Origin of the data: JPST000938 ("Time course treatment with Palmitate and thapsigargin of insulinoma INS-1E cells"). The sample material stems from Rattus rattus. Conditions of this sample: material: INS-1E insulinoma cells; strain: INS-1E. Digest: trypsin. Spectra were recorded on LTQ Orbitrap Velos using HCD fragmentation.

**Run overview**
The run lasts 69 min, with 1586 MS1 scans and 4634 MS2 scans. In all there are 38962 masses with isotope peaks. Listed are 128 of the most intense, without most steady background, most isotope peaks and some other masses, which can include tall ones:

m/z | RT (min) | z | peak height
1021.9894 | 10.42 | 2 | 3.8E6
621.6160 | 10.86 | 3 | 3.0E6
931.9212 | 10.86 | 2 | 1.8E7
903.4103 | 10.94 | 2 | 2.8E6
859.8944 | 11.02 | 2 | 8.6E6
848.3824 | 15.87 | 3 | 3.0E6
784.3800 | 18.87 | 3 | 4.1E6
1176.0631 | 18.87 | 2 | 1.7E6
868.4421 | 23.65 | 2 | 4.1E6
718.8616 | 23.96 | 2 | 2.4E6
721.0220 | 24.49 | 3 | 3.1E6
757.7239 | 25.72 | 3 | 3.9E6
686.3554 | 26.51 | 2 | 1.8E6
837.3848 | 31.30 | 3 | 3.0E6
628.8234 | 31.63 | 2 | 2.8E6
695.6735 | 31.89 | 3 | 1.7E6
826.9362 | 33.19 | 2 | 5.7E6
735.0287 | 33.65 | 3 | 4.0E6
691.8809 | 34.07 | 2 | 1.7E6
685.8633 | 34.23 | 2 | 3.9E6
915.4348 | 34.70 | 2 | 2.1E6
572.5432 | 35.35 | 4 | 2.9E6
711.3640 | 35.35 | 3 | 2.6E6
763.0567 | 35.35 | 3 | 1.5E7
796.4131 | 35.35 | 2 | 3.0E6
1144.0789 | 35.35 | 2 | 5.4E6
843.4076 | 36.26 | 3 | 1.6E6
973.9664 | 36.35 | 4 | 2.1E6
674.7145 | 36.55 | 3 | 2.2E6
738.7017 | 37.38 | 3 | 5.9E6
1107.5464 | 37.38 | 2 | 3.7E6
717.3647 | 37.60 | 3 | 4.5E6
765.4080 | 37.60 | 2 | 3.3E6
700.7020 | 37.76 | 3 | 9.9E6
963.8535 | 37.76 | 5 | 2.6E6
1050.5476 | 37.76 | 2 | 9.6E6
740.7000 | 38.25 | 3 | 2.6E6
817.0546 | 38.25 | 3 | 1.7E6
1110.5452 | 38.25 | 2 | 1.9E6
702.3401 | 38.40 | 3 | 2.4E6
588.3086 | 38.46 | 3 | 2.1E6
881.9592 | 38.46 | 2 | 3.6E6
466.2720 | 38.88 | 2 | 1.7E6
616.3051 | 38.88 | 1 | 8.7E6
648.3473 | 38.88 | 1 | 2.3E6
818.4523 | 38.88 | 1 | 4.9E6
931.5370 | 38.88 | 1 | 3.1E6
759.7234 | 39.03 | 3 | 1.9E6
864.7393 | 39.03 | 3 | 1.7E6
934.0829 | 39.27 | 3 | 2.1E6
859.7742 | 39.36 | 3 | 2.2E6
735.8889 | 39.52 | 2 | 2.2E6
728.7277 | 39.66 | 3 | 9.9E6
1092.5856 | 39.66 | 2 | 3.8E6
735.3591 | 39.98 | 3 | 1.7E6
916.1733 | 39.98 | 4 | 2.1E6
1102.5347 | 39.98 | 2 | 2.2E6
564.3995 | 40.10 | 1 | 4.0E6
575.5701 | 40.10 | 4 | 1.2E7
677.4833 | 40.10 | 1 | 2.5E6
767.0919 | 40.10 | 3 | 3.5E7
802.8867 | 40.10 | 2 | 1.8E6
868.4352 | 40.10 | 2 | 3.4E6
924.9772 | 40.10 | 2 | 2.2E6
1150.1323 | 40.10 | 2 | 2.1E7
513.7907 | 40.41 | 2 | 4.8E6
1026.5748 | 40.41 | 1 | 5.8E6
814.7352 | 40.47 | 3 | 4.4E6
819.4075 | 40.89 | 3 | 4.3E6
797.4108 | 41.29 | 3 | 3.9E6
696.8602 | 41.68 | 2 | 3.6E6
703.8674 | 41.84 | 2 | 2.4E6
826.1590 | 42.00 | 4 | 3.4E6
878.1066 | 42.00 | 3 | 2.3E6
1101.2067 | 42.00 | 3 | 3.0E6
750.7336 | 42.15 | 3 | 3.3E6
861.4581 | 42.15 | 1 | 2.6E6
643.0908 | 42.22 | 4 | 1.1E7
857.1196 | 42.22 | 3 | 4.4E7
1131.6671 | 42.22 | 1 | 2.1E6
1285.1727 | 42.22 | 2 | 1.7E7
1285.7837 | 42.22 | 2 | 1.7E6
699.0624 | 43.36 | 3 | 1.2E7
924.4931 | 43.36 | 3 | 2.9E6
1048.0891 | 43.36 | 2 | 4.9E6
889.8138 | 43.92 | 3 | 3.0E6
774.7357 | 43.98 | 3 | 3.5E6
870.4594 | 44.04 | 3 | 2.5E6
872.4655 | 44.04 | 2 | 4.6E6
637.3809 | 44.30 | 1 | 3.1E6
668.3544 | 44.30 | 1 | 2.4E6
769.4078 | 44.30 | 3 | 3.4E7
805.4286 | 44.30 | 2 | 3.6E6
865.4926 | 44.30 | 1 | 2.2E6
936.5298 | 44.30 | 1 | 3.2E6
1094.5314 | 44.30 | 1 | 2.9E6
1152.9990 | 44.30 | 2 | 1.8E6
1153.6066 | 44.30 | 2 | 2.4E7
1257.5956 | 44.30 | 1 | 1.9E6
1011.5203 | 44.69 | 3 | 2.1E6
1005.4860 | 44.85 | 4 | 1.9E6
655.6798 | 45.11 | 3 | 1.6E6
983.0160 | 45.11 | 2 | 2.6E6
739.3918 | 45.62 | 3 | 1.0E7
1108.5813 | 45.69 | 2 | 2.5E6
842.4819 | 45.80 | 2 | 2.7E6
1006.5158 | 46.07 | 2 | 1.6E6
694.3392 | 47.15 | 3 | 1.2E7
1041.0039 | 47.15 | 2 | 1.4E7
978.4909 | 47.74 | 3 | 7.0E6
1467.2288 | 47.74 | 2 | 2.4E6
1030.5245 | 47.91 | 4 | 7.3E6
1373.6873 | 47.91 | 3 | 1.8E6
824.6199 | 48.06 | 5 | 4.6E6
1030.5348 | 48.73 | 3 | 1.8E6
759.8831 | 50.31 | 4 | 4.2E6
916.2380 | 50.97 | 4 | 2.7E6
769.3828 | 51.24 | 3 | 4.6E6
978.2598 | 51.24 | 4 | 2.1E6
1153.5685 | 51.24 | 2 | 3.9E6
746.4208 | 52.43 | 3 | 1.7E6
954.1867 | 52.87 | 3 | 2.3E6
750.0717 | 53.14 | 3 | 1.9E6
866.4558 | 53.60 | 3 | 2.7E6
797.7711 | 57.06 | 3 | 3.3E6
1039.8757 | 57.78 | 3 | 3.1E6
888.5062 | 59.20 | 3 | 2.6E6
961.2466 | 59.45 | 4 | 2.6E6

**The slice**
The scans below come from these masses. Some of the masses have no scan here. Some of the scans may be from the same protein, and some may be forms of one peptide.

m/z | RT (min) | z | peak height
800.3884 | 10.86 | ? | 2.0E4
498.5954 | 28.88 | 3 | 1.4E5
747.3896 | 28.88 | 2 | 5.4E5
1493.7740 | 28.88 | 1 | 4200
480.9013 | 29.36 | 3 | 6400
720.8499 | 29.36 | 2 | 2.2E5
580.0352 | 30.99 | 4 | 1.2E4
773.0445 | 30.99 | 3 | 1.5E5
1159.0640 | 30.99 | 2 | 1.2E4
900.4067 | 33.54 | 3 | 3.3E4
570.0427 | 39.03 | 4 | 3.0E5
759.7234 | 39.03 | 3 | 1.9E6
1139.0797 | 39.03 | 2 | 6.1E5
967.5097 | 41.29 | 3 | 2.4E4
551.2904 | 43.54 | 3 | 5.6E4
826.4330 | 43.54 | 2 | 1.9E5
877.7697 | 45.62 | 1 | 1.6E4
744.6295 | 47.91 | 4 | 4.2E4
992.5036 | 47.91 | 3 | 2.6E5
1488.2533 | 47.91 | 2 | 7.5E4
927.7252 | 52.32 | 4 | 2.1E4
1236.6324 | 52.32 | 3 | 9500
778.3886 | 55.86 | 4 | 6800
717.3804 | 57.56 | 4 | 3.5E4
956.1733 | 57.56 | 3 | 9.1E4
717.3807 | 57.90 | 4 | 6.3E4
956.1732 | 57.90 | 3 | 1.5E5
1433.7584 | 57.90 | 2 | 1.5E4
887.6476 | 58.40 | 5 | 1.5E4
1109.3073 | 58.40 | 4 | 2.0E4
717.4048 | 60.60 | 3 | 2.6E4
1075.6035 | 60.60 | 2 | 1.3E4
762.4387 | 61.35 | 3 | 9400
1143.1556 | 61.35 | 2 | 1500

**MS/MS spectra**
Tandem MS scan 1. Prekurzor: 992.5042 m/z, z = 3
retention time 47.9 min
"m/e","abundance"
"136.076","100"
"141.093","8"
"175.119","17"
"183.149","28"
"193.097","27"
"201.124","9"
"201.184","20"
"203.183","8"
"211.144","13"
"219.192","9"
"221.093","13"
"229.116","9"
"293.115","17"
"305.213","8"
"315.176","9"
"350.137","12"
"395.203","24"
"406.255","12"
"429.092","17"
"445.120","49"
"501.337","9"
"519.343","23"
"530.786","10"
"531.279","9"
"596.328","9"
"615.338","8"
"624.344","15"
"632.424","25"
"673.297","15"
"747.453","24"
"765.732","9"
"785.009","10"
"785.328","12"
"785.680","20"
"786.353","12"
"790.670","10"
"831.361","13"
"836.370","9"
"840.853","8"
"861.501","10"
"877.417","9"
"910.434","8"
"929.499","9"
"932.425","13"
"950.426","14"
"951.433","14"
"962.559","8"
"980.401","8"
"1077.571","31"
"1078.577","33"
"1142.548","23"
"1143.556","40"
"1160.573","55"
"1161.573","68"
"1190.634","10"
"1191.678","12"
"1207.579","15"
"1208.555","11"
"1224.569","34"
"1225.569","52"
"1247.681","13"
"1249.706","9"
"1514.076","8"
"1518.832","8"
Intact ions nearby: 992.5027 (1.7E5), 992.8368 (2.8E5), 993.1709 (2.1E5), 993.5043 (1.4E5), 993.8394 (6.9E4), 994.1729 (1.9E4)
Fragment ions:
* 175.119 = y1 +R
* 1224.569 = y10
* 406.255 = b1 +(+304.21)-T
* 519.343 = b2 +I
* 632.424 = b3 +I
* 747.453 = b4 +D
* 861.501 = b5 +N
* 962.559 = b6 +T
* 1077.571 = b7 +D
* 1190.634 = b8 +L
* 1247.681 = b9 +G
* 315.176 = y3-64
* 950.426 = y8-64
* 1160.573 = y10-64
* 501.337 = b2-18
* 350.137 = int(GYE)
* 136.076 = immonium Y
* 305.213 = tag ion
* 951.433 = y8-64 M+1
* 1078.577 = b7 M+1
* 1161.573 = y10-64 M+1
Rank 1: (+304.21)-TIIDNTDLGYEVLPINTQYEGM(+15.99)R
Match confidence: 99%
From: Mitochondrial outer membrane protein SLC25A46 (Slc25a46, Q5EB62, Rattus norvegicus)

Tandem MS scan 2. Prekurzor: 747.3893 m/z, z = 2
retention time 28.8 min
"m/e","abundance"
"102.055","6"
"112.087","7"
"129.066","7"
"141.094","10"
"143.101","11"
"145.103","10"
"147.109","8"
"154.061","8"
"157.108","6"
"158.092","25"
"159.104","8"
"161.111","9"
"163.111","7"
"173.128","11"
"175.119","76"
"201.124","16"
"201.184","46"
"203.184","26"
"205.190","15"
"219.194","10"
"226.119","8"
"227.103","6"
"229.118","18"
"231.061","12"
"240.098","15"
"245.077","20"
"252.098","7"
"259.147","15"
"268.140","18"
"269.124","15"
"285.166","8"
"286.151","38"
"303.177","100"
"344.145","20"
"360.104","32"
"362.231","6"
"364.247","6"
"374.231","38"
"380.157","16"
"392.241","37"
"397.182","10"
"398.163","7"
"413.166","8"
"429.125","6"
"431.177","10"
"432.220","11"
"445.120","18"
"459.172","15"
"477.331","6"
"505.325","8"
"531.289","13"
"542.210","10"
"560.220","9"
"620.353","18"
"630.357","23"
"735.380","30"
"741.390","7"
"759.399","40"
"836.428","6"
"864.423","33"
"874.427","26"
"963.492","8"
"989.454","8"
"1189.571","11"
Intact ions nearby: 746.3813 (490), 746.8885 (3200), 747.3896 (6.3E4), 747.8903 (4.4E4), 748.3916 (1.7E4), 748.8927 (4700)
Fragment ions:
* 175.119 = y1 +R
* 303.177 = y2 +Q
* 432.220 = y3 +E
* 531.289 = y4 +V
* 630.357 = y5 +V
* 759.399 = y6 +E
* 874.427 = y7 +D
* 989.454 = y8 +D
* 392.241 = b1 +(+304.21)-S
* 505.325 = b2 +I
* 620.353 = b3 +D
* 735.380 = b4 +D
* 864.423 = b5 +E
* 963.492 = b6 +V
* 157.108 = y1-18
* 158.092 = y1-17
* 285.166 = y2-18
* 286.151 = y2-17
* 741.390 = y6-18
* 364.247 = a1
* 477.331 = a2
* 836.428 = a5
* 201.124 = int(ID-28)
* 229.118 = int(ID)
* 231.061 = int(DD)
* 245.077 = int(DE)
* 344.145 = int(IDD)
* 360.104 = int(DDE)
* 459.172 = int(DDEV)
* 102.055 = immonium E
* 112.087 = immonium R-17
Rank 1: (+304.21)-SIDDEVVEQR
Match confidence: 99%
From: 5'-AMP-activated protein kinase catalytic subunit alpha-2 (Prkaa2, Q09137, Rattus norvegicus)

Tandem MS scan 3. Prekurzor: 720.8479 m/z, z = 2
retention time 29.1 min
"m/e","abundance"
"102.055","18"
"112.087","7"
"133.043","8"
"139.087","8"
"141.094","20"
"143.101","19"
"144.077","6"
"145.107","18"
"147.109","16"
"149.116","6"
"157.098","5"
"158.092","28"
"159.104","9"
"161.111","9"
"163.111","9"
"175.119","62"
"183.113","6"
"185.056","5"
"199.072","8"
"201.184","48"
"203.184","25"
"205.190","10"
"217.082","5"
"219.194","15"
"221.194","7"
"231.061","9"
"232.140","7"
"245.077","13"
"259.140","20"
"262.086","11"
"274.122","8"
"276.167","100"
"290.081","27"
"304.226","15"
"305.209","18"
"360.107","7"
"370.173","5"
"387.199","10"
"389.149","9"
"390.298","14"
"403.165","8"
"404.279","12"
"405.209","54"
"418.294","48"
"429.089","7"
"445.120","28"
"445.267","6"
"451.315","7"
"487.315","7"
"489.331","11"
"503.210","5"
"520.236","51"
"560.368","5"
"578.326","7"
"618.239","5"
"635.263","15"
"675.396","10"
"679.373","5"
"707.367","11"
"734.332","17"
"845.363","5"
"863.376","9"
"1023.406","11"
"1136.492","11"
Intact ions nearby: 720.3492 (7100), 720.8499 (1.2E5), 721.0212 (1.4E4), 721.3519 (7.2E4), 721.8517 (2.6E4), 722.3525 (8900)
Fragment ions:
* 175.119 = y1 +R
* 276.167 = y2 +T
* 405.209 = y3 +E
* 520.236 = y4 +D
* 635.263 = y5 +D
* 734.332 = y6 +V
* 863.376 = y7 +E
* 1023.406 = y8 +C(+57.02)
* 418.294 = b1 +(+304.21)-I
* 578.326 = b2 +C(+57.02)
* 707.367 = b3 +E
* 158.092 = y1-17
* 259.140 = y2-17
* 387.199 = y3-18
* 503.210 = y4-17
* 618.239 = y5-17
* 845.363 = y7-18
* 390.298 = a1
* 679.373 = a3
* 217.082 = int(DE-28)
* 231.061 = int(DD)
* 245.077 = int(DE)
* 262.086 = int(C(+57.02)E-28)
* 290.081 = int(C(+57.02)E)
* 360.107 = int(DDE)
* 389.149 = int(C(+57.02)EV)
* 102.055 = immonium E
* 112.087 = immonium R-17
* 133.043 = immonium C(cam)
* 305.209 = tag ion
Rank 1: (+304.21)-IC(+57.02)EVDDETR
Match confidence: 99%
From: Deoxynucleoside triphosphate triphosphohydrolase SAMHD1 (Samhd1, D3Z898, Rattus norvegicus)

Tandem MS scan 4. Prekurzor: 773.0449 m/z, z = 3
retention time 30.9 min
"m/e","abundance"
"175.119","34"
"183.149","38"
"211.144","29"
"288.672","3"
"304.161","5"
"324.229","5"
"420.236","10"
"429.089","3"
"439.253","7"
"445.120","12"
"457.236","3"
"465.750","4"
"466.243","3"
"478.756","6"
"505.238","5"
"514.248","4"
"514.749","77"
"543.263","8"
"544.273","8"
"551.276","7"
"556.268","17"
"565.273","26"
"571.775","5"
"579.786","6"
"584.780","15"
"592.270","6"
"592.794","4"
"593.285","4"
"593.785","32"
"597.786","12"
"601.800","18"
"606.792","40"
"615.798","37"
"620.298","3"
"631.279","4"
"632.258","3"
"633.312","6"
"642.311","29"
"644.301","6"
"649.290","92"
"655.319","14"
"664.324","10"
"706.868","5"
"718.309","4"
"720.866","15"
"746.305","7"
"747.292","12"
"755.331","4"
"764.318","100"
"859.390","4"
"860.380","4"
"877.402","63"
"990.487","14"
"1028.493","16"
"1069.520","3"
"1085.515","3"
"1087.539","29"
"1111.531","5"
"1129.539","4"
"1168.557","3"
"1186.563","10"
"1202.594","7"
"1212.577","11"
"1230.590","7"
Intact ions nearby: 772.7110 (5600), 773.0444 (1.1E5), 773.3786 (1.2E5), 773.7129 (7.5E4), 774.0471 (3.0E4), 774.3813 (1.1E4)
Fragment ions:
* 175.119 = y1 +R
* 505.238 = y4 +SQD
* 592.270 = y5 +S
* 649.290 = y6 +G
* 764.318 = y7 +N(+0.98)
* 877.402 = y8 +L
* 990.487 = y9 +L
* 1087.539 = y10 +P
* 544.273 = y10^2+
* 420.236 = b1 +(+304.21)-D
* 288.672 = b2^2+ +R
* 457.236 = b5^2+ +YSS
* 1028.493 = b6 +D
* 514.749 = b6^2+
* 1129.539 = b7 +T
* 565.273 = b7^2+
* 1230.590 = b8 +T
* 615.798 = b8^2+
* 664.324 = b9^2+ +P
* 720.866 = b10^2+ +L
* 631.279 = y6-18
* 632.258 = y6-17
* 746.305 = y7-18
* 747.292 = y7-17
* 859.390 = y8-18
* 860.380 = y8-17
* 1069.520 = y10-18
* 1111.531 = b7-18
* 556.268 = b7-18^2+
* 1212.577 = b8-18
* 606.792 = b8-18^2+
* 655.319 = b9-18^2+
* 1202.594 = a8
* 183.149 = int(PL-28)
* 211.144 = int(PL)
* 324.229 = int(PLL)
* 439.253 = int(PLLN(+0.98))
Rank 1: (+304.21)-DRYSSDTTPLLN(+0.98)GSSQDR
Match confidence: 99%
From: Golgi SNAP receptor complex member 1 (Gosr1, Q62931, Rattus norvegicus)

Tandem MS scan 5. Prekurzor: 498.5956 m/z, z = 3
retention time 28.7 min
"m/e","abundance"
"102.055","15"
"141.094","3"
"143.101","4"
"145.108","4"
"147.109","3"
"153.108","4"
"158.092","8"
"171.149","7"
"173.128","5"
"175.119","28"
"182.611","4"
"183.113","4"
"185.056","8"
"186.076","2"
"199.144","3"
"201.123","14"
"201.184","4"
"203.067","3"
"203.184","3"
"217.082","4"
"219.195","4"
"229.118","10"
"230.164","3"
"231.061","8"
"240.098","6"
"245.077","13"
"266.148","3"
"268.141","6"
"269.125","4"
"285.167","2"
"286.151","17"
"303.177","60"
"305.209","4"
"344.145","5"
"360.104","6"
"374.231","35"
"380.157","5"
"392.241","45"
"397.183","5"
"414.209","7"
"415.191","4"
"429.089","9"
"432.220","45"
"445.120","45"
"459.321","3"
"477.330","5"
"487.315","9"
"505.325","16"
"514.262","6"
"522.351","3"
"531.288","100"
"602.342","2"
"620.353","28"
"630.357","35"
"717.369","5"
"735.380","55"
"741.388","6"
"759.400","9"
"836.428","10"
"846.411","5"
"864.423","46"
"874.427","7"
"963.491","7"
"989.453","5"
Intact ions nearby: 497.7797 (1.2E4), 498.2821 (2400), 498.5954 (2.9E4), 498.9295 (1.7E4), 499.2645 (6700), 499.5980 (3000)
The same neutral mass as scan 2, at another charge and at about the same time. Shared peaks include scan 2's y1, y2, y3, y4, y5, y6, y7 and y8.
Fragment ions:
* 175.119 = y1 +R
* 303.177 = y2 +Q
* 432.220 = y3 +E
* 531.288 = y4 +V
* 266.148 = y4^2+
* 630.357 = y5 +V
* 759.400 = y6 +E
* 874.427 = y7 +D
* 989.453 = y8 +D
* 392.241 = b1 +(+304.21)-S
* 505.325 = b2 +I
* 620.353 = b3 +D
* 735.380 = b4 +D
* 864.423 = b5 +E
* 963.491 = b6 +V
* 158.092 = y1-17
* 285.167 = y2-18
* 286.151 = y2-17
* 414.209 = y3-18
* 415.191 = y3-17
* 514.262 = y4-17
* 741.388 = y6-18
* 487.315 = b2-18
* 602.342 = b3-18
* 717.369 = b4-18
* 846.411 = b5-18
* 477.330 = a2
* 836.428 = a5
* 171.149 = int(VV-28)
* 199.144 = int(VV)
* 201.123 = int(ID-28)
* 203.067 = int(DD-28)
* 217.082 = int(DE-28)
* 229.118 = int(ID)
* 231.061 = int(DD)
* 245.077 = int(DE)
* 344.145 = int(IDD)
* 360.104 = int(DDE)
* 102.055 = immonium E
* 305.209 = tag ion
Rank 1: (+304.21)-SIDDEVVEQR
Match confidence: 99%
From: 5'-AMP-activated protein kinase catalytic subunit alpha-2 (Prkaa2, Q09137, Rattus norvegicus)

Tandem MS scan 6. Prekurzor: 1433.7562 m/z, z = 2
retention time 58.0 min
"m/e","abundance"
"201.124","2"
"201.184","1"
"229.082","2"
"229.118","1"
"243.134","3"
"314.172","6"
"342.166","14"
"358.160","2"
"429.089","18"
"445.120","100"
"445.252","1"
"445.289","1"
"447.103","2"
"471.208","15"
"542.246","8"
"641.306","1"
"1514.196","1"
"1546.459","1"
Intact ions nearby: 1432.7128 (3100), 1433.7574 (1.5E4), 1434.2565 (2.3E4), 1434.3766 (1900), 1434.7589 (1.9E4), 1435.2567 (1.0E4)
Fragment ions:
* 229.082 = b2 +(+42.01)-AD
* 342.166 = b3 +L
* 471.208 = b4 +E
* 542.246 = b5 +A
* 314.172 = a3
* 358.160 = int(DLE)
Rank 1: (+42.01)-ADLEAVLADVSYLM(+15.99)AM(+15.99)EK(+304.21)SK(+304.21)
Match confidence: 90%
From: Beta-adrenergic receptor kinase 1 (Grk2, P26817, Rattus norvegicus) (or a close relative)

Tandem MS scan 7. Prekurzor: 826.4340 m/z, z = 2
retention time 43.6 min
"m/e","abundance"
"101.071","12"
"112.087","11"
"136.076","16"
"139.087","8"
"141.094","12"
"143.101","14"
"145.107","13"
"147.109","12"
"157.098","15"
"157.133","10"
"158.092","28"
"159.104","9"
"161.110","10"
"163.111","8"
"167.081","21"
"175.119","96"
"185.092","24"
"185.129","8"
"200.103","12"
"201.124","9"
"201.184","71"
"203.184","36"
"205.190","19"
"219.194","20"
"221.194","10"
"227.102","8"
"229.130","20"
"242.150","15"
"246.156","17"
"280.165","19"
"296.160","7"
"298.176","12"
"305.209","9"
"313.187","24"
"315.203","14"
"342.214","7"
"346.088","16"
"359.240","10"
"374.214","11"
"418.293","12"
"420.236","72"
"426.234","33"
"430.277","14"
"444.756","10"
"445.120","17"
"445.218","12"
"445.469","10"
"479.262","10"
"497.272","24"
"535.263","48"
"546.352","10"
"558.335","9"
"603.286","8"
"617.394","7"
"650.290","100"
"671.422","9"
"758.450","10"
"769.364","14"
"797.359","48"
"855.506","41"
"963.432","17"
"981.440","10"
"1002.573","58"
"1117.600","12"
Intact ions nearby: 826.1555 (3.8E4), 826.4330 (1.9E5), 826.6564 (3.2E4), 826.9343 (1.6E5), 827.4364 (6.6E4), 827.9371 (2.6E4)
Fragment ions:
* 175.119 = y1 +R
* 246.156 = y2 +A
* 359.240 = y3 +I
* 430.277 = y4 +A
* 558.335 = y5 +Q
* 671.422 = y6 +L
* 758.450 = y7 +S
* 855.506 = y8 +P
* 1002.573 = y9 +F
* 1117.600 = y10 +D
* 420.236 = b1 +(+304.21)-D
* 535.263 = b2 +D
* 650.290 = b3 +D
* 797.359 = b4 +F
* 981.440 = b6 +PS
* 158.092 = y1-17
* 229.130 = y2-17
* 342.214 = y3-17
* 963.432 = b6-18
* 769.364 = a4
* 157.098 = int(PS-28)
* 157.133 = int(AI-28)
* 167.081 = int(PS-18)
* 185.092 = int(PS)
* 185.129 = int(AI)
* 200.103 = int(QA)
* 201.124 = int(SL)
* 242.150 = int(LQ)
* 280.165 = int(PSL-18)
* 298.176 = int(PSL)
* 313.187 = int(LQA)
* 426.234 = int(PSLQ)
* 497.272 = int(PSLQA)
* 101.071 = immonium Q
* 112.087 = immonium R-17
* 305.209 = tag ion
Rank 1: (+304.21)-DDDFPSLQAIAR
Match confidence: 99%
From: RING-type E3 ubiquitin transferase (Zfp598, D3ZR64, Rattus norvegicus)

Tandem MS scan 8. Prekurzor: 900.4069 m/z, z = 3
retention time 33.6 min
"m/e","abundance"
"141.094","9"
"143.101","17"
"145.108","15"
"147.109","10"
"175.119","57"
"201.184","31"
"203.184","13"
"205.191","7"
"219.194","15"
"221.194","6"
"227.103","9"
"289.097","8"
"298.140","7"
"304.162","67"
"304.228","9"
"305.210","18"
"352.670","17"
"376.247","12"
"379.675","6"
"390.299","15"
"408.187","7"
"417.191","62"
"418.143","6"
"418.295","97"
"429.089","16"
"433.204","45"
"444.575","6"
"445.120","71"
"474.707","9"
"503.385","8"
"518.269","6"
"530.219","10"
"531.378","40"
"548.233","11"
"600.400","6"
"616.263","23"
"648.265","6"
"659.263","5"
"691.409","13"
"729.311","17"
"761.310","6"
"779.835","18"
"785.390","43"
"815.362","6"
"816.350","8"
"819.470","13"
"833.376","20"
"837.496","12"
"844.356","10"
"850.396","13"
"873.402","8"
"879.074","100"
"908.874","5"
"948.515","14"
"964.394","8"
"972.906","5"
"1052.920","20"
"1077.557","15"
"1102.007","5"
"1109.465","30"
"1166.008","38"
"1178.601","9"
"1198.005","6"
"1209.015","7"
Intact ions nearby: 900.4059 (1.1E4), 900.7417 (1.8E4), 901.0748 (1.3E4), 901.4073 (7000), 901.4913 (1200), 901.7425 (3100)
Fragment ions:
* 175.119 = y1 +R
* 304.162 = y2 +E
* 433.204 = y3 +E
* 548.233 = y4 +D
* 352.670 = y5^2+ +R
* 833.376 = y6 +E
* 417.191 = y6^2+
* 474.707 = y7^2+ +D
* 648.265 = y10^2+ +AM(+15.99)E
* 761.310 = y12^2+ +PE
* 418.295 = b1 +(+304.21)-L
* 531.378 = b2 +L
* 691.409 = b3 +C(+57.02)
* 819.470 = b4 +Q
* 948.515 = b5 +E
* 1077.557 = b6 +E
* 1178.601 = b7 +T
* 530.219 = y4-18
* 815.362 = y6-18
* 816.350 = y6-17
* 408.187 = y6-18^2+
* 616.263 = y10-64^2+
* 729.311 = y12-64^2+
* 390.299 = a1
* 503.385 = a2
* 879.074 = precursor-64^3+
* 227.103 = int(PE)
* 289.097 = int(C(+57.02)Q)
* 298.140 = int(PEA)
* 418.143 = int(C(+57.02)QE)
* 305.210 = tag ion
Rank 1: (+304.21)-LLC(+57.02)QEETPEAM(+15.99)EDERDEER
Match confidence: 99%
From: U6 small nuclear RNA (adenine-(43)-N(6))-methyltransferase (Mettl16, D3Z9M1, Rattus norvegicus)

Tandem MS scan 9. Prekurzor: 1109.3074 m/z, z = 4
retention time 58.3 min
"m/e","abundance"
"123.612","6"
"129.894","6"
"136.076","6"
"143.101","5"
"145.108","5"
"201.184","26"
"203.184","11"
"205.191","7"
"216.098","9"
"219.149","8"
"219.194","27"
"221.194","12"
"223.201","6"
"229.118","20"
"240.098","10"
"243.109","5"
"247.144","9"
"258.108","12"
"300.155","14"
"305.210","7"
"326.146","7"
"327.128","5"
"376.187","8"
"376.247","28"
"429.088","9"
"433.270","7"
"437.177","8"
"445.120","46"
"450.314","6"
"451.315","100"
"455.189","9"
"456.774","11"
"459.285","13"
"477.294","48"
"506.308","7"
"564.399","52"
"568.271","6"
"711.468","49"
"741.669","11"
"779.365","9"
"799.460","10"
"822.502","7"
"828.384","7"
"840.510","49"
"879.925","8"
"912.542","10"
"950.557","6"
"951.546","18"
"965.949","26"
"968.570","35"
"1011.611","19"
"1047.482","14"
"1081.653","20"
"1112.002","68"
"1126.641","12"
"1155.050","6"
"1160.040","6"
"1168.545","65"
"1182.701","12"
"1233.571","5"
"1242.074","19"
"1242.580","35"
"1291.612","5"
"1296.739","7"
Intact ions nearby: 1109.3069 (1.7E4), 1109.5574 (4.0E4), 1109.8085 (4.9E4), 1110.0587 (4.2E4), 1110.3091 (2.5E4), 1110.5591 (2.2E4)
Fragment ions:
* 451.315 = y1 +K(+304.21)
* 564.399 = y2 +L
* 711.468 = y3 +F
* 840.510 = y4 +E
* 968.570 = y5 +Q
* 1081.653 = y6 +L
* 1182.701 = y7 +T
* 1296.739 = y8 +N
* 376.247 = b1 +(+304.21)-A
* 477.294 = b2 +T
* 799.460 = b5 +PPQ
* 912.542 = b6 +I
* 1011.611 = b7 +V
* 1126.641 = b8 +N(+0.98)
* 879.925 = b13^2+
* 965.949 = b15^2+ +GD
* 1047.482 = b16^2+ +Y
* 1112.002 = b17^2+ +E
* 1168.545 = b18^2+ +L
* 1242.074 = b19^2+ +F
* 1291.612 = b20^2+ +V
* 822.502 = y4-18
* 950.557 = y5-18
* 951.546 = y5-17
* 459.285 = b2-18
* 1160.040 = b18-17^2+
* 1233.571 = b19-17^2+
* 216.098 = int(NT)
* 219.149 = int(FV-28)
* 229.118 = int(VE)
* 240.098 = int(EQ-18)
* 243.109 = int(QN)
* 247.144 = int(FV)
* 258.108 = int(EQ)
* 300.155 = int(VEA)
* 376.187 = int(FVE)
* 136.076 = immonium Y
* 305.210 = tag ion
* 1242.580 = b19^2+ M+1
Rank 1: (+304.21)-ATPPQIVN(+0.98)GDHYC(+57.02)GDYELFVEAVEQNTLQEFLK(+304.21)
Match confidence: 90%
From: SH3 domain-binding glutamic acid-rich-like protein 3 (Sh3bgrl3, B2RZ27, Rattus norvegicus)

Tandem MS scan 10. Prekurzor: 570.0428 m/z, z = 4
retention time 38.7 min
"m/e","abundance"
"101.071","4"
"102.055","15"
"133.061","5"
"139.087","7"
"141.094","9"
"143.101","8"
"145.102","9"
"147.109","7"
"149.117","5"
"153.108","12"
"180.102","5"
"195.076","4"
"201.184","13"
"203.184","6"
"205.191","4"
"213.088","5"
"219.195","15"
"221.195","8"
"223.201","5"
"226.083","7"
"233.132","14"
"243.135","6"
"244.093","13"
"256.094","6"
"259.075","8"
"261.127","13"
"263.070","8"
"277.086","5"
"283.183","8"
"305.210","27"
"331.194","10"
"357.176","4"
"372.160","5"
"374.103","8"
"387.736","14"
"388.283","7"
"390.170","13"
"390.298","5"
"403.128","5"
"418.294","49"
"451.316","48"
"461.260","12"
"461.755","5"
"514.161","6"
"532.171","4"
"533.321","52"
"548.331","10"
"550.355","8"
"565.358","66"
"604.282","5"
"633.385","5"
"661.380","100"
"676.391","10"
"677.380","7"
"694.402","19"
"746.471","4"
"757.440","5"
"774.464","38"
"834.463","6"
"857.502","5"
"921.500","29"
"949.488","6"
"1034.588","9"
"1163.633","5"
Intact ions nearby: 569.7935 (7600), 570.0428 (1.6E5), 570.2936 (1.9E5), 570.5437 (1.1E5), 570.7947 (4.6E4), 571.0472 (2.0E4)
Fragment ions:
* 451.316 = y1 +K(+304.21)
* 565.358 = y2 +N
* 283.183 = y2^2+
* 694.402 = y3 +E
* 418.294 = b1 +(+304.21)-I
* 533.321 = b2 +D
* 661.380 = b3 +Q
* 774.464 = b4 +L
* 921.500 = b5 +M(+15.99)
* 1034.588 = b6 +I
* 1163.633 = b7 +E
* 548.331 = y2-17
* 676.391 = y3-18
* 677.380 = y3-17
* 834.463 = y5-18
* 949.488 = y6-18
* 757.440 = b4-17
* 857.502 = b5-64
* 390.298 = a1
* 633.385 = a3
* 746.471 = a4
* 233.132 = int(LM(+15.99)-28)
* 243.135 = int(IE)
* 244.093 = int(DQ)
* 259.075 = int(EM(+15.99)-18)
* 261.127 = int(LM(+15.99))
* 263.070 = int(M(+15.99)D)
* 277.086 = int(EM(+15.99))
* 357.176 = int(DQL)
* 372.160 = int(M(+15.99)IE-18)
* 390.170 = int(M(+15.99)IE)
* 101.071 = immonium Q
* 102.055 = immonium E
* 305.210 = tag ion
Rank 1: (+304.21)-IDQLM(+15.99)IEM(+15.99)DGTENK(+304.21)
Match confidence: 99%
From: Alpha-enolase (Eno1, P04764, Rattus norvegicus)

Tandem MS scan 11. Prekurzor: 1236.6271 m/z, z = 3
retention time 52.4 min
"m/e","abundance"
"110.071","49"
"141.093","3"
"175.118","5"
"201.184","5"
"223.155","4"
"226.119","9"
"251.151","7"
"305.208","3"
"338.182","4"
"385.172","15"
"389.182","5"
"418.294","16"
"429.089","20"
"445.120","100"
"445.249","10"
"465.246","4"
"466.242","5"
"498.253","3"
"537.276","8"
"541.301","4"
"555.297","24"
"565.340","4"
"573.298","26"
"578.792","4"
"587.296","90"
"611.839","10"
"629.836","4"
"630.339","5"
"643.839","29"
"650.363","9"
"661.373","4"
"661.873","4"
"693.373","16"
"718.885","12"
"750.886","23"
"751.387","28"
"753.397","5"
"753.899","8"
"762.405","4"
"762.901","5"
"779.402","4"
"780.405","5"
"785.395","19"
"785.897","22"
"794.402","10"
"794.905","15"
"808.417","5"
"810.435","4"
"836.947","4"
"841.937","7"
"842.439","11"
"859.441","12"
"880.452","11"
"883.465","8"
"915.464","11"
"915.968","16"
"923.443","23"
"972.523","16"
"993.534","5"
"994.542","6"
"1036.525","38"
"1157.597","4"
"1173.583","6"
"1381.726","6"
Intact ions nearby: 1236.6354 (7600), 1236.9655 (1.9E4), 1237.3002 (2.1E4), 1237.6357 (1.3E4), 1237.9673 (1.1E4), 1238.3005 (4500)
Fragment ions:
* 175.118 = y1 +R
* 338.182 = y2 +Y
* 466.242 = y3 +Q
* 537.276 = y4 +A
* 650.363 = y5 +L
* 779.402 = y6 +E
* 880.452 = y7 +T
* 993.534 = y8 +L
* 418.294 = b1 +(+304.21)-L
* 808.417 = b4 +M(+15.99)QD
* 923.443 = b5 +D
* 1036.525 = b6 +L
* 1173.583 = b7 +H
* 587.296 = b7^2+
* 643.839 = b8^2+ +I
* 750.886 = b10^2+ +VD
* 794.402 = b11^2+ +S
* 915.464 = b13^2+ +LE
* 859.441 = b5-64
* 972.523 = b6-64
* 785.395 = b11-18^2+
* 785.897 = b11-17^2+
* 841.937 = b12-18^2+
* 842.439 = b12-17^2+
* 223.155 = int(LH-28)
* 226.119 = int(PQ)
* 251.151 = int(LH)
* 385.172 = int(PTAD)
* 389.182 = int(PQY)
* 465.246 = int(HIVD)
* 110.071 = immonium H
* 305.208 = tag ion
* 751.387 = b10^2+ M+1
* 794.905 = b11^2+ M+1
* 915.968 = b13^2+ M+1
* 994.542 = y8 M+1
Rank 1: (+304.21)-LM(+15.99)QDDLHIVDSLELPTADPQYLTELAQYR
Match confidence: 99%
From: Large ribosomal subunit protein uL4m (Mrpl4, A6JNM9, Rattus norvegicus)

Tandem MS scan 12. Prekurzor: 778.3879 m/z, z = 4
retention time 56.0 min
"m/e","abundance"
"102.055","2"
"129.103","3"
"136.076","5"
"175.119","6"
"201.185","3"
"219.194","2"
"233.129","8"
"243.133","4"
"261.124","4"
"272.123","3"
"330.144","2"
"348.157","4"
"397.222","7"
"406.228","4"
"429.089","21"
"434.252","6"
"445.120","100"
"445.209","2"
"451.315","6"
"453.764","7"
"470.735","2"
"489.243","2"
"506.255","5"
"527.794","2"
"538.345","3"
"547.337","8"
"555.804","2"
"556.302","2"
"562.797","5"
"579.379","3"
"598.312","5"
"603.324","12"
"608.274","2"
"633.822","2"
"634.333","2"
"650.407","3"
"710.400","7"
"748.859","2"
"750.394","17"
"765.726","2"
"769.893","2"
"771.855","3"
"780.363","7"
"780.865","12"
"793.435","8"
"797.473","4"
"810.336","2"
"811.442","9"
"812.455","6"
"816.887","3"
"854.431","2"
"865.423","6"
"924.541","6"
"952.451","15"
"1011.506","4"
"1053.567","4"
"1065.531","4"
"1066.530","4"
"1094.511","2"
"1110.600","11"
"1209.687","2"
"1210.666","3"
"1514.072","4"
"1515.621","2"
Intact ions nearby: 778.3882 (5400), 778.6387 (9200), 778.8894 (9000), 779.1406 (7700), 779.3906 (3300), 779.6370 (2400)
Fragment ions:
* 175.119 = y1 +R
* 603.324 = y4 +PW(+31.99)L
* 750.394 = y5 +F
* 865.423 = y6 +D
* 952.451 = y7 +S
* 1065.531 = y8 +I
* 780.363 = y12^2+
* 434.252 = b1 +(+304.21)-E
* 547.337 = b2 +I
* 710.400 = b3 +Y
* 811.442 = b4 +T
* 924.541 = b5 +L
* 1053.567 = b6 +E
* 1110.600 = b7 +G
* 1209.687 = b8 +V
* 489.243 = y3-17
* 771.855 = y12-17^2+
* 793.435 = b4-18
* 272.123 = int(VDG)
* 330.144 = int(PYS-18)
* 348.157 = int(PYS)
* 608.274 = int(PYSM(+15.99)I)
* 102.055 = immonium E
* 136.076 = immonium Y
* 780.865 = y12^2+ M+1
* 812.455 = b4 M+1
* 1066.530 = y8 M+1
Rank 1: (+304.21)-EIYTLEGVVDGAPYSM(+15.99)ISDFPW(+31.99)LR
Match confidence: 75%
Not ruled out: (+304.21)-EIYTLEGVVDGAP(+15.99)YSMISDFPW(+31.99)LR, probability 10%
From: F-box protein 38 (Fbxo38, D3ZIK8, Rattus norvegicus)

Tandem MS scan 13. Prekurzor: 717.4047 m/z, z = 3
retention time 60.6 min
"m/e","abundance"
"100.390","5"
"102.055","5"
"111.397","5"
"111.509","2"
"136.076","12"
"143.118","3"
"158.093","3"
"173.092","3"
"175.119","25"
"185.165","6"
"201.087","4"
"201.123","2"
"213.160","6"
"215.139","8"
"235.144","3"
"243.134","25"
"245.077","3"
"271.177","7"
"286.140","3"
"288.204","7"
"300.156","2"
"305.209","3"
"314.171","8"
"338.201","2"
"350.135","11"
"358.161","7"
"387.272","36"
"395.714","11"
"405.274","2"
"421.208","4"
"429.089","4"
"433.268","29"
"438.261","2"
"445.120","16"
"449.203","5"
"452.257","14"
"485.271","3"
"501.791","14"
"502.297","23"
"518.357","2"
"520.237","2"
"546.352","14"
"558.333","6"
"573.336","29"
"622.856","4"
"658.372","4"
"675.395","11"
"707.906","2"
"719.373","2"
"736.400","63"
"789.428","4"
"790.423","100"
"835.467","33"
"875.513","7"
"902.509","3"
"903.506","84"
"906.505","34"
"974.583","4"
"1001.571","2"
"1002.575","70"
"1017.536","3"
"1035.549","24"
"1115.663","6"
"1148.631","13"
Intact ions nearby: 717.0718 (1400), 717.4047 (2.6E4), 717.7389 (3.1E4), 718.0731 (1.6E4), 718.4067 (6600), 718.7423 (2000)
Fragment ions:
* 175.119 = y1 +R
* 288.204 = y2 +L
* 387.272 = y3 +V
* 502.297 = y4 +D
* 573.336 = y5 +A
* 736.400 = y6 +Y
* 835.467 = y7 +V
* 906.505 = y8 +A
* 1035.549 = y9 +E
* 1148.631 = y10 +I
* 433.268 = b1 +(+304.21)-Q
* 546.352 = b2 +L
* 675.395 = b3 +E
* 790.423 = b4 +D
* 903.506 = b5 +L
* 1002.575 = b6 +V
* 1115.663 = b7 +I
* 158.093 = y1-17
* 271.177 = y2-17
* 485.271 = y4-17
* 719.373 = y6-17
* 1017.536 = y9-18
* 658.372 = b3-17
* 405.274 = a1
* 518.357 = a2
* 875.513 = a5
* 974.583 = a6
* 173.092 = int(EA-28)
* 185.165 = int(LV-28)
* 201.087 = int(EA)
* 213.160 = int(LV)
* 215.139 = int(LE-28)
* 243.134 = int(LE)
* 245.077 = int(ED)
* 286.140 = int(ADV)
* 300.156 = int(EAV)
* 314.171 = int(IEA)
* 350.135 = int(YAD)
* 358.161 = int(LED)
* 449.203 = int(VYAD)
* 102.055 = immonium E
* 136.076 = immonium Y
* 305.209 = tag ion
Rank 1: (+304.21)-QLEDLVIEAVYADVLR
Match confidence: 99%
From: COP9 signalosome subunit 7A (Cops7a, G3V8Z9, Rattus norvegicus)

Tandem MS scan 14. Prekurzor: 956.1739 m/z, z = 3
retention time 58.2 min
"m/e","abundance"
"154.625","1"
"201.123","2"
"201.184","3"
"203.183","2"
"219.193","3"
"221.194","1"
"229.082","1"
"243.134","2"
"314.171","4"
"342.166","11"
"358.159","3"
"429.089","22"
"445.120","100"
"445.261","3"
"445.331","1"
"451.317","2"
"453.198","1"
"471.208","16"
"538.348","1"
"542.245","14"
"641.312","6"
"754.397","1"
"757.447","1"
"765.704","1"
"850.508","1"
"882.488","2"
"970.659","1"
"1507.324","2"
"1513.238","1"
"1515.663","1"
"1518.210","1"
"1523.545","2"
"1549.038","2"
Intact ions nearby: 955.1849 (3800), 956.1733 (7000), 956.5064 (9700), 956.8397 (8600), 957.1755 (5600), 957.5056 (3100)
Same neutral mass as scan 6, in a different charge state and at about the same time. Recurring here: that scan's b2, b3, b4 and b5.
Fragment ions:
* 451.317 = y1 +K(+304.21)
* 538.348 = y2 +S
* 229.082 = b2 +(+42.01)-AD
* 342.166 = b3 +L
* 471.208 = b4 +E
* 542.245 = b5 +A
* 641.312 = b6 +V
* 754.397 = b7 +L
* 453.198 = b4-18
* 314.171 = a3
* 358.159 = int(DLE)
Rank 1: (+42.01)-ADLEAVLADVSYLM(+15.99)AM(+15.99)EK(+304.21)SK(+304.21)
Match confidence: 90%
From: Beta-adrenergic receptor kinase 1 (Grk2, P26817, Rattus norvegicus) (or a close relative)

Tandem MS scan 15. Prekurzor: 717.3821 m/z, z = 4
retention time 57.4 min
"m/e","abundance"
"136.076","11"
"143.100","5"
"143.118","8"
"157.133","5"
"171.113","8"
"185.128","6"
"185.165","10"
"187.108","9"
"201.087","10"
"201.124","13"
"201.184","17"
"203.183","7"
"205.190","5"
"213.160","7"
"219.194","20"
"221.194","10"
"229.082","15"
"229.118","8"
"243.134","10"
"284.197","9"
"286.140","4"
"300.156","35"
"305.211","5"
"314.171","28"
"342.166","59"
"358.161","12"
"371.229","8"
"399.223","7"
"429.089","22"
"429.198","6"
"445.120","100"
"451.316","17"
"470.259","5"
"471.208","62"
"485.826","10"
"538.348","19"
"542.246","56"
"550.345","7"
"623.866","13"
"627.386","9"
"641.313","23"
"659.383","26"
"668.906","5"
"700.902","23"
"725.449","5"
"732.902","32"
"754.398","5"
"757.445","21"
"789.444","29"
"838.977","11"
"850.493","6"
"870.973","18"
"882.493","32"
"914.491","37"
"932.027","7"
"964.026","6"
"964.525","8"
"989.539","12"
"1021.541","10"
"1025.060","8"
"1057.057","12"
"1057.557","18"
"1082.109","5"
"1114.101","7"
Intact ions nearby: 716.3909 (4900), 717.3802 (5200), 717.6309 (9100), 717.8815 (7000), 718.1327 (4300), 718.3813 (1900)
The same neutral mass as scan 14, at another charge. Shared peaks include scan 14's b2, b3, b4, b5, b6, b7, y1 and y2.
Fragment ions:
* 451.316 = y1 +K(+304.21)
* 538.348 = y2 +S
* 485.826 = y3^2+ +K(+304.21)
* 550.345 = y4^2+ +E
* 623.866 = y5^2+ +M(+15.99)
* 659.383 = y6^2+ +A
* 732.902 = y7^2+ +M(+15.99)
* 789.444 = y8^2+ +L
* 870.973 = y9^2+ +Y
* 914.491 = y10^2+ +S
* 964.026 = y11^2+ +V
* 1021.541 = y12^2+ +D
* 1057.057 = y13^2+ +A
* 229.082 = b2 +(+42.01)-AD
* 342.166 = b3 +L
* 471.208 = b4 +E
* 542.246 = b5 +A
* 641.313 = b6 +V
* 754.398 = b7 +L
* 627.386 = y6-64^2+
* 700.902 = y7-64^2+
* 757.445 = y8-64^2+
* 838.977 = y9-64^2+
* 882.493 = y10-64^2+
* 932.027 = y11-64^2+
* 989.539 = y12-64^2+
* 1025.060 = y13-64^2+
* 201.087 = a2
* 314.171 = a3
* 143.118 = int(AV-28)
* 157.133 = int(LA-28)
* 171.113 = int(AV)
* 185.128 = int(LA)
* 185.165 = int(VL-28)
* 187.108 = int(VS)
* 201.124 = int(DL-28)
* 213.160 = int(VL)
* 229.118 = int(DL)
* 243.134 = int(LE)
* 284.197 = int(AVL)
* 286.140 = int(ADV)
* 300.156 = int(EAV)
* 358.161 = int(DLE)
* 399.223 = int(VLAD)
* 429.198 = int(DLEA)
* 136.076 = immonium Y
* 305.211 = tag ion
* 964.525 = y11^2+ M+1
* 1057.557 = y13^2+ M+1
Rank 1: (+42.01)-ADLEAVLADVSYLM(+15.99)AM(+15.99)EK(+304.21)SK(+304.21)
Match confidence: 99%
From: Beta-adrenergic receptor kinase 1 (Grk2, P26817, Rattus norvegicus) (or a close relative)

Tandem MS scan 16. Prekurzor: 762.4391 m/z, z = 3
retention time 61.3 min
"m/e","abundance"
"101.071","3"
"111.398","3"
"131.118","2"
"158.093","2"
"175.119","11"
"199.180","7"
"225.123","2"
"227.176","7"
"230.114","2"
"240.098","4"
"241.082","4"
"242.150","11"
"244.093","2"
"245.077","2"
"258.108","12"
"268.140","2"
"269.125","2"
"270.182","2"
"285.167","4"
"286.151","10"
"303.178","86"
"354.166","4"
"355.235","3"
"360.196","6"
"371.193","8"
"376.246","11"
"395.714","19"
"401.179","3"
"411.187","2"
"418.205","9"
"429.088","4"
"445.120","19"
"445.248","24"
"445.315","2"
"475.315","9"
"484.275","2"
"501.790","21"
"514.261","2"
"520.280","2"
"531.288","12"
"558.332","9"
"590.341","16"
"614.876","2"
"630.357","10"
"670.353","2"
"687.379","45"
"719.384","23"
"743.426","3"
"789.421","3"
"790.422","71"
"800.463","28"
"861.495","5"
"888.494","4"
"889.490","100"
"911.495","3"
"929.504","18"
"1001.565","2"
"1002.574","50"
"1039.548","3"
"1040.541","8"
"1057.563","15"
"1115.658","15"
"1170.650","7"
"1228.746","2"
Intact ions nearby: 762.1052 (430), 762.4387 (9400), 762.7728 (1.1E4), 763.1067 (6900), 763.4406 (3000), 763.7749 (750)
Fragment ions:
* 175.119 = y1 +R
* 303.178 = y2 +Q
* 418.205 = y3 +D
* 531.288 = y4 +L
* 630.357 = y5 +V
* 687.379 = y6 +G
* 800.463 = y7 +I
* 929.504 = y8 +E
* 1057.563 = y9 +Q
* 1170.650 = y10 +L
* 376.246 = b1 +(+304.21)-A
* 475.315 = b2 +V
* 590.341 = b3 +D
* 719.384 = b4 +E
* 790.422 = b5 +A
* 889.490 = b6 +V
* 1002.574 = b7 +I
* 1115.658 = b8 +L
* 1228.746 = b9 +L
* 158.093 = y1-17
* 285.167 = y2-18
* 286.151 = y2-17
* 401.179 = y3-17
* 514.261 = y4-17
* 670.353 = y6-17
* 911.495 = y8-18
* 1039.548 = y9-18
* 1040.541 = y9-17
* 520.280 = y9-18^2+
* 861.495 = a6
* 199.180 = int(IL-28)
* 227.176 = int(IL)
* 230.114 = int(QE-28)
* 240.098 = int(QE-18)
* 242.150 = int(LQ)
* 244.093 = int(DQ)
* 245.077 = int(DE)
* 258.108 = int(QE)
* 270.182 = int(IGV)
* 355.235 = int(LLQ)
* 371.193 = int(LQE)
* 484.275 = int(LLQE)
* 101.071 = immonium Q
Rank 1: (+304.21)-AVDEAVILLQEIGVLDQR
Match confidence: 99%
From: ATP-dependent RNA helicase DHX30 (Dhx30, Q5BJS0, Rattus norvegicus)

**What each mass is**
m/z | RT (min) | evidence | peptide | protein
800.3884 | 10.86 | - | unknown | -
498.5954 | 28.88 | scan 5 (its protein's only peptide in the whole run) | (+304.21)-SIDDEVVEQR | Prkaa2 (rests on one peptide)
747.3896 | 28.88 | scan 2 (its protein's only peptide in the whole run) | (+304.21)-SIDDEVVEQR | Prkaa2 (rests on one peptide)
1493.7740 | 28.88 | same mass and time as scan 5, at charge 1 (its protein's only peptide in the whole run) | (+304.21)-SIDDEVVEQR | Prkaa2 (rests on one peptide)
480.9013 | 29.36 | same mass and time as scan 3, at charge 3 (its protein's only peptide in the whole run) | (+304.21)-IC(+57.02)EVDDETR | Samhd1 (rests on one peptide)
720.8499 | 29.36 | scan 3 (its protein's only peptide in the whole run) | (+304.21)-IC(+57.02)EVDDETR | Samhd1 (rests on one peptide)
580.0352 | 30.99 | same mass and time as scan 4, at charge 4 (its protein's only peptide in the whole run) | (+304.21)-DRYSSDTTPLLN(+0.98)GSSQDR | Gosr1 (rests on one peptide)
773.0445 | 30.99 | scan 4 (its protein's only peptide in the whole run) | (+304.21)-DRYSSDTTPLLN(+0.98)GSSQDR | Gosr1 (rests on one peptide)
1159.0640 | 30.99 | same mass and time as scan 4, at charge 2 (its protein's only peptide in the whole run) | (+304.21)-DRYSSDTTPLLN(+0.98)GSSQDR | Gosr1 (rests on one peptide)
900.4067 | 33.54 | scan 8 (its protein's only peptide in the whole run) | (+304.21)-LLC(+57.02)QEETPEAM(+15.99)EDERDEER | Mettl16 (rests on one peptide)
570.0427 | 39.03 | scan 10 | (+304.21)-IDQLM(+15.99)IEM(+15.99)DGTENK(+304.21) | Eno1
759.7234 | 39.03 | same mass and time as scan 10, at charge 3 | (+304.21)-IDQLM(+15.99)IEM(+15.99)DGTENK(+304.21) | Eno1
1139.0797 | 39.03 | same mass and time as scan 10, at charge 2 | (+304.21)-IDQLM(+15.99)IEM(+15.99)DGTENK(+304.21) | Eno1
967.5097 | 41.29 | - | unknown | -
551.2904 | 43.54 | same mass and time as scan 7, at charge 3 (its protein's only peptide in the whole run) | (+304.21)-DDDFPSLQAIAR | Zfp598 (rests on one peptide)
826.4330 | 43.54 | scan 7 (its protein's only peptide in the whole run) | (+304.21)-DDDFPSLQAIAR | Zfp598 (rests on one peptide)
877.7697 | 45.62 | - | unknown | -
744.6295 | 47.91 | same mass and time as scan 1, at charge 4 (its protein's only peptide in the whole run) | (+304.21)-TIIDNTDLGYEVLPINTQYEGM(+15.99)R | Slc25a46 (rests on one peptide)
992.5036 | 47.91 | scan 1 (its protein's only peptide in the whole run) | (+304.21)-TIIDNTDLGYEVLPINTQYEGM(+15.99)R | Slc25a46 (rests on one peptide)
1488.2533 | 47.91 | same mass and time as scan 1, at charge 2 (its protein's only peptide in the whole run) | (+304.21)-TIIDNTDLGYEVLPINTQYEGM(+15.99)R | Slc25a46 (rests on one peptide)
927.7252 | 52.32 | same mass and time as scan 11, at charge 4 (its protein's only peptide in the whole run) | (+304.21)-LM(+15.99)QDDLHIVDSLELPTADPQYLTELAQYR | Mrpl4 (rests on one peptide)
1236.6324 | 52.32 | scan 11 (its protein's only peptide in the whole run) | (+304.21)-LM(+15.99)QDDLHIVDSLELPTADPQYLTELAQYR | Mrpl4 (rests on one peptide)
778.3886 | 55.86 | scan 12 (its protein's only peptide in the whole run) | (+304.21)-EIYTLEGVVDGAPYSM(+15.99)ISDFPW(+31.99)LR (site uncertain) | Fbxo38 (rests on one peptide)
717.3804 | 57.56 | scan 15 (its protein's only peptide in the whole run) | (+42.01)-ADLEAVLADVSYLM(+15.99)AM(+15.99)EK(+304.21)SK(+304.21) | Grk2 (or a close relative) (rests on one peptide)
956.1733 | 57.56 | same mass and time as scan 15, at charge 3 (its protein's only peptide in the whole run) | (+42.01)-ADLEAVLADVSYLM(+15.99)AM(+15.99)EK(+304.21)SK(+304.21) | Grk2 (or a close relative) (rests on one peptide)
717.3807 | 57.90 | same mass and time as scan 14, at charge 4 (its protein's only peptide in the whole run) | (+42.01)-ADLEAVLADVSYLM(+15.99)AM(+15.99)EK(+304.21)SK(+304.21) | Grk2 (or a close relative) (rests on one peptide)
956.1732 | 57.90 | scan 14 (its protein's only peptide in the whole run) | (+42.01)-ADLEAVLADVSYLM(+15.99)AM(+15.99)EK(+304.21)SK(+304.21) | Grk2 (or a close relative) (rests on one peptide)
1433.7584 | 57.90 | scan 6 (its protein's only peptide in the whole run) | (+42.01)-ADLEAVLADVSYLM(+15.99)AM(+15.99)EK(+304.21)SK(+304.21) | Grk2 (or a close relative) (rests on one peptide)
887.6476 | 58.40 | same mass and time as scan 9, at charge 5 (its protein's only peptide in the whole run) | (+304.21)-ATPPQIVN(+0.98)GDHYC(+57.02)GDYELFVEAVEQNTLQEFLK(+304.21) | Sh3bgrl3 (rests on one peptide)
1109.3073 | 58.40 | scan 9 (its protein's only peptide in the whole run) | (+304.21)-ATPPQIVN(+0.98)GDHYC(+57.02)GDYELFVEAVEQNTLQEFLK(+304.21) | Sh3bgrl3 (rests on one peptide)
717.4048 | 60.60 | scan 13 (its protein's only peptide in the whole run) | (+304.21)-QLEDLVIEAVYADVLR | Cops7a (rests on one peptide)
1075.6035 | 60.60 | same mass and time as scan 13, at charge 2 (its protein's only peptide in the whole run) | (+304.21)-QLEDLVIEAVYADVLR | Cops7a (rests on one peptide)
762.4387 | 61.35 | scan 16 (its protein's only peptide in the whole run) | (+304.21)-AVDEAVILLQEIGVLDQR | Dhx30 (rests on one peptide)
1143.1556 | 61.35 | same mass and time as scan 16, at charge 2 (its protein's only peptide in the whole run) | (+304.21)-AVDEAVILLQEIGVLDQR | Dhx30 (rests on one peptide)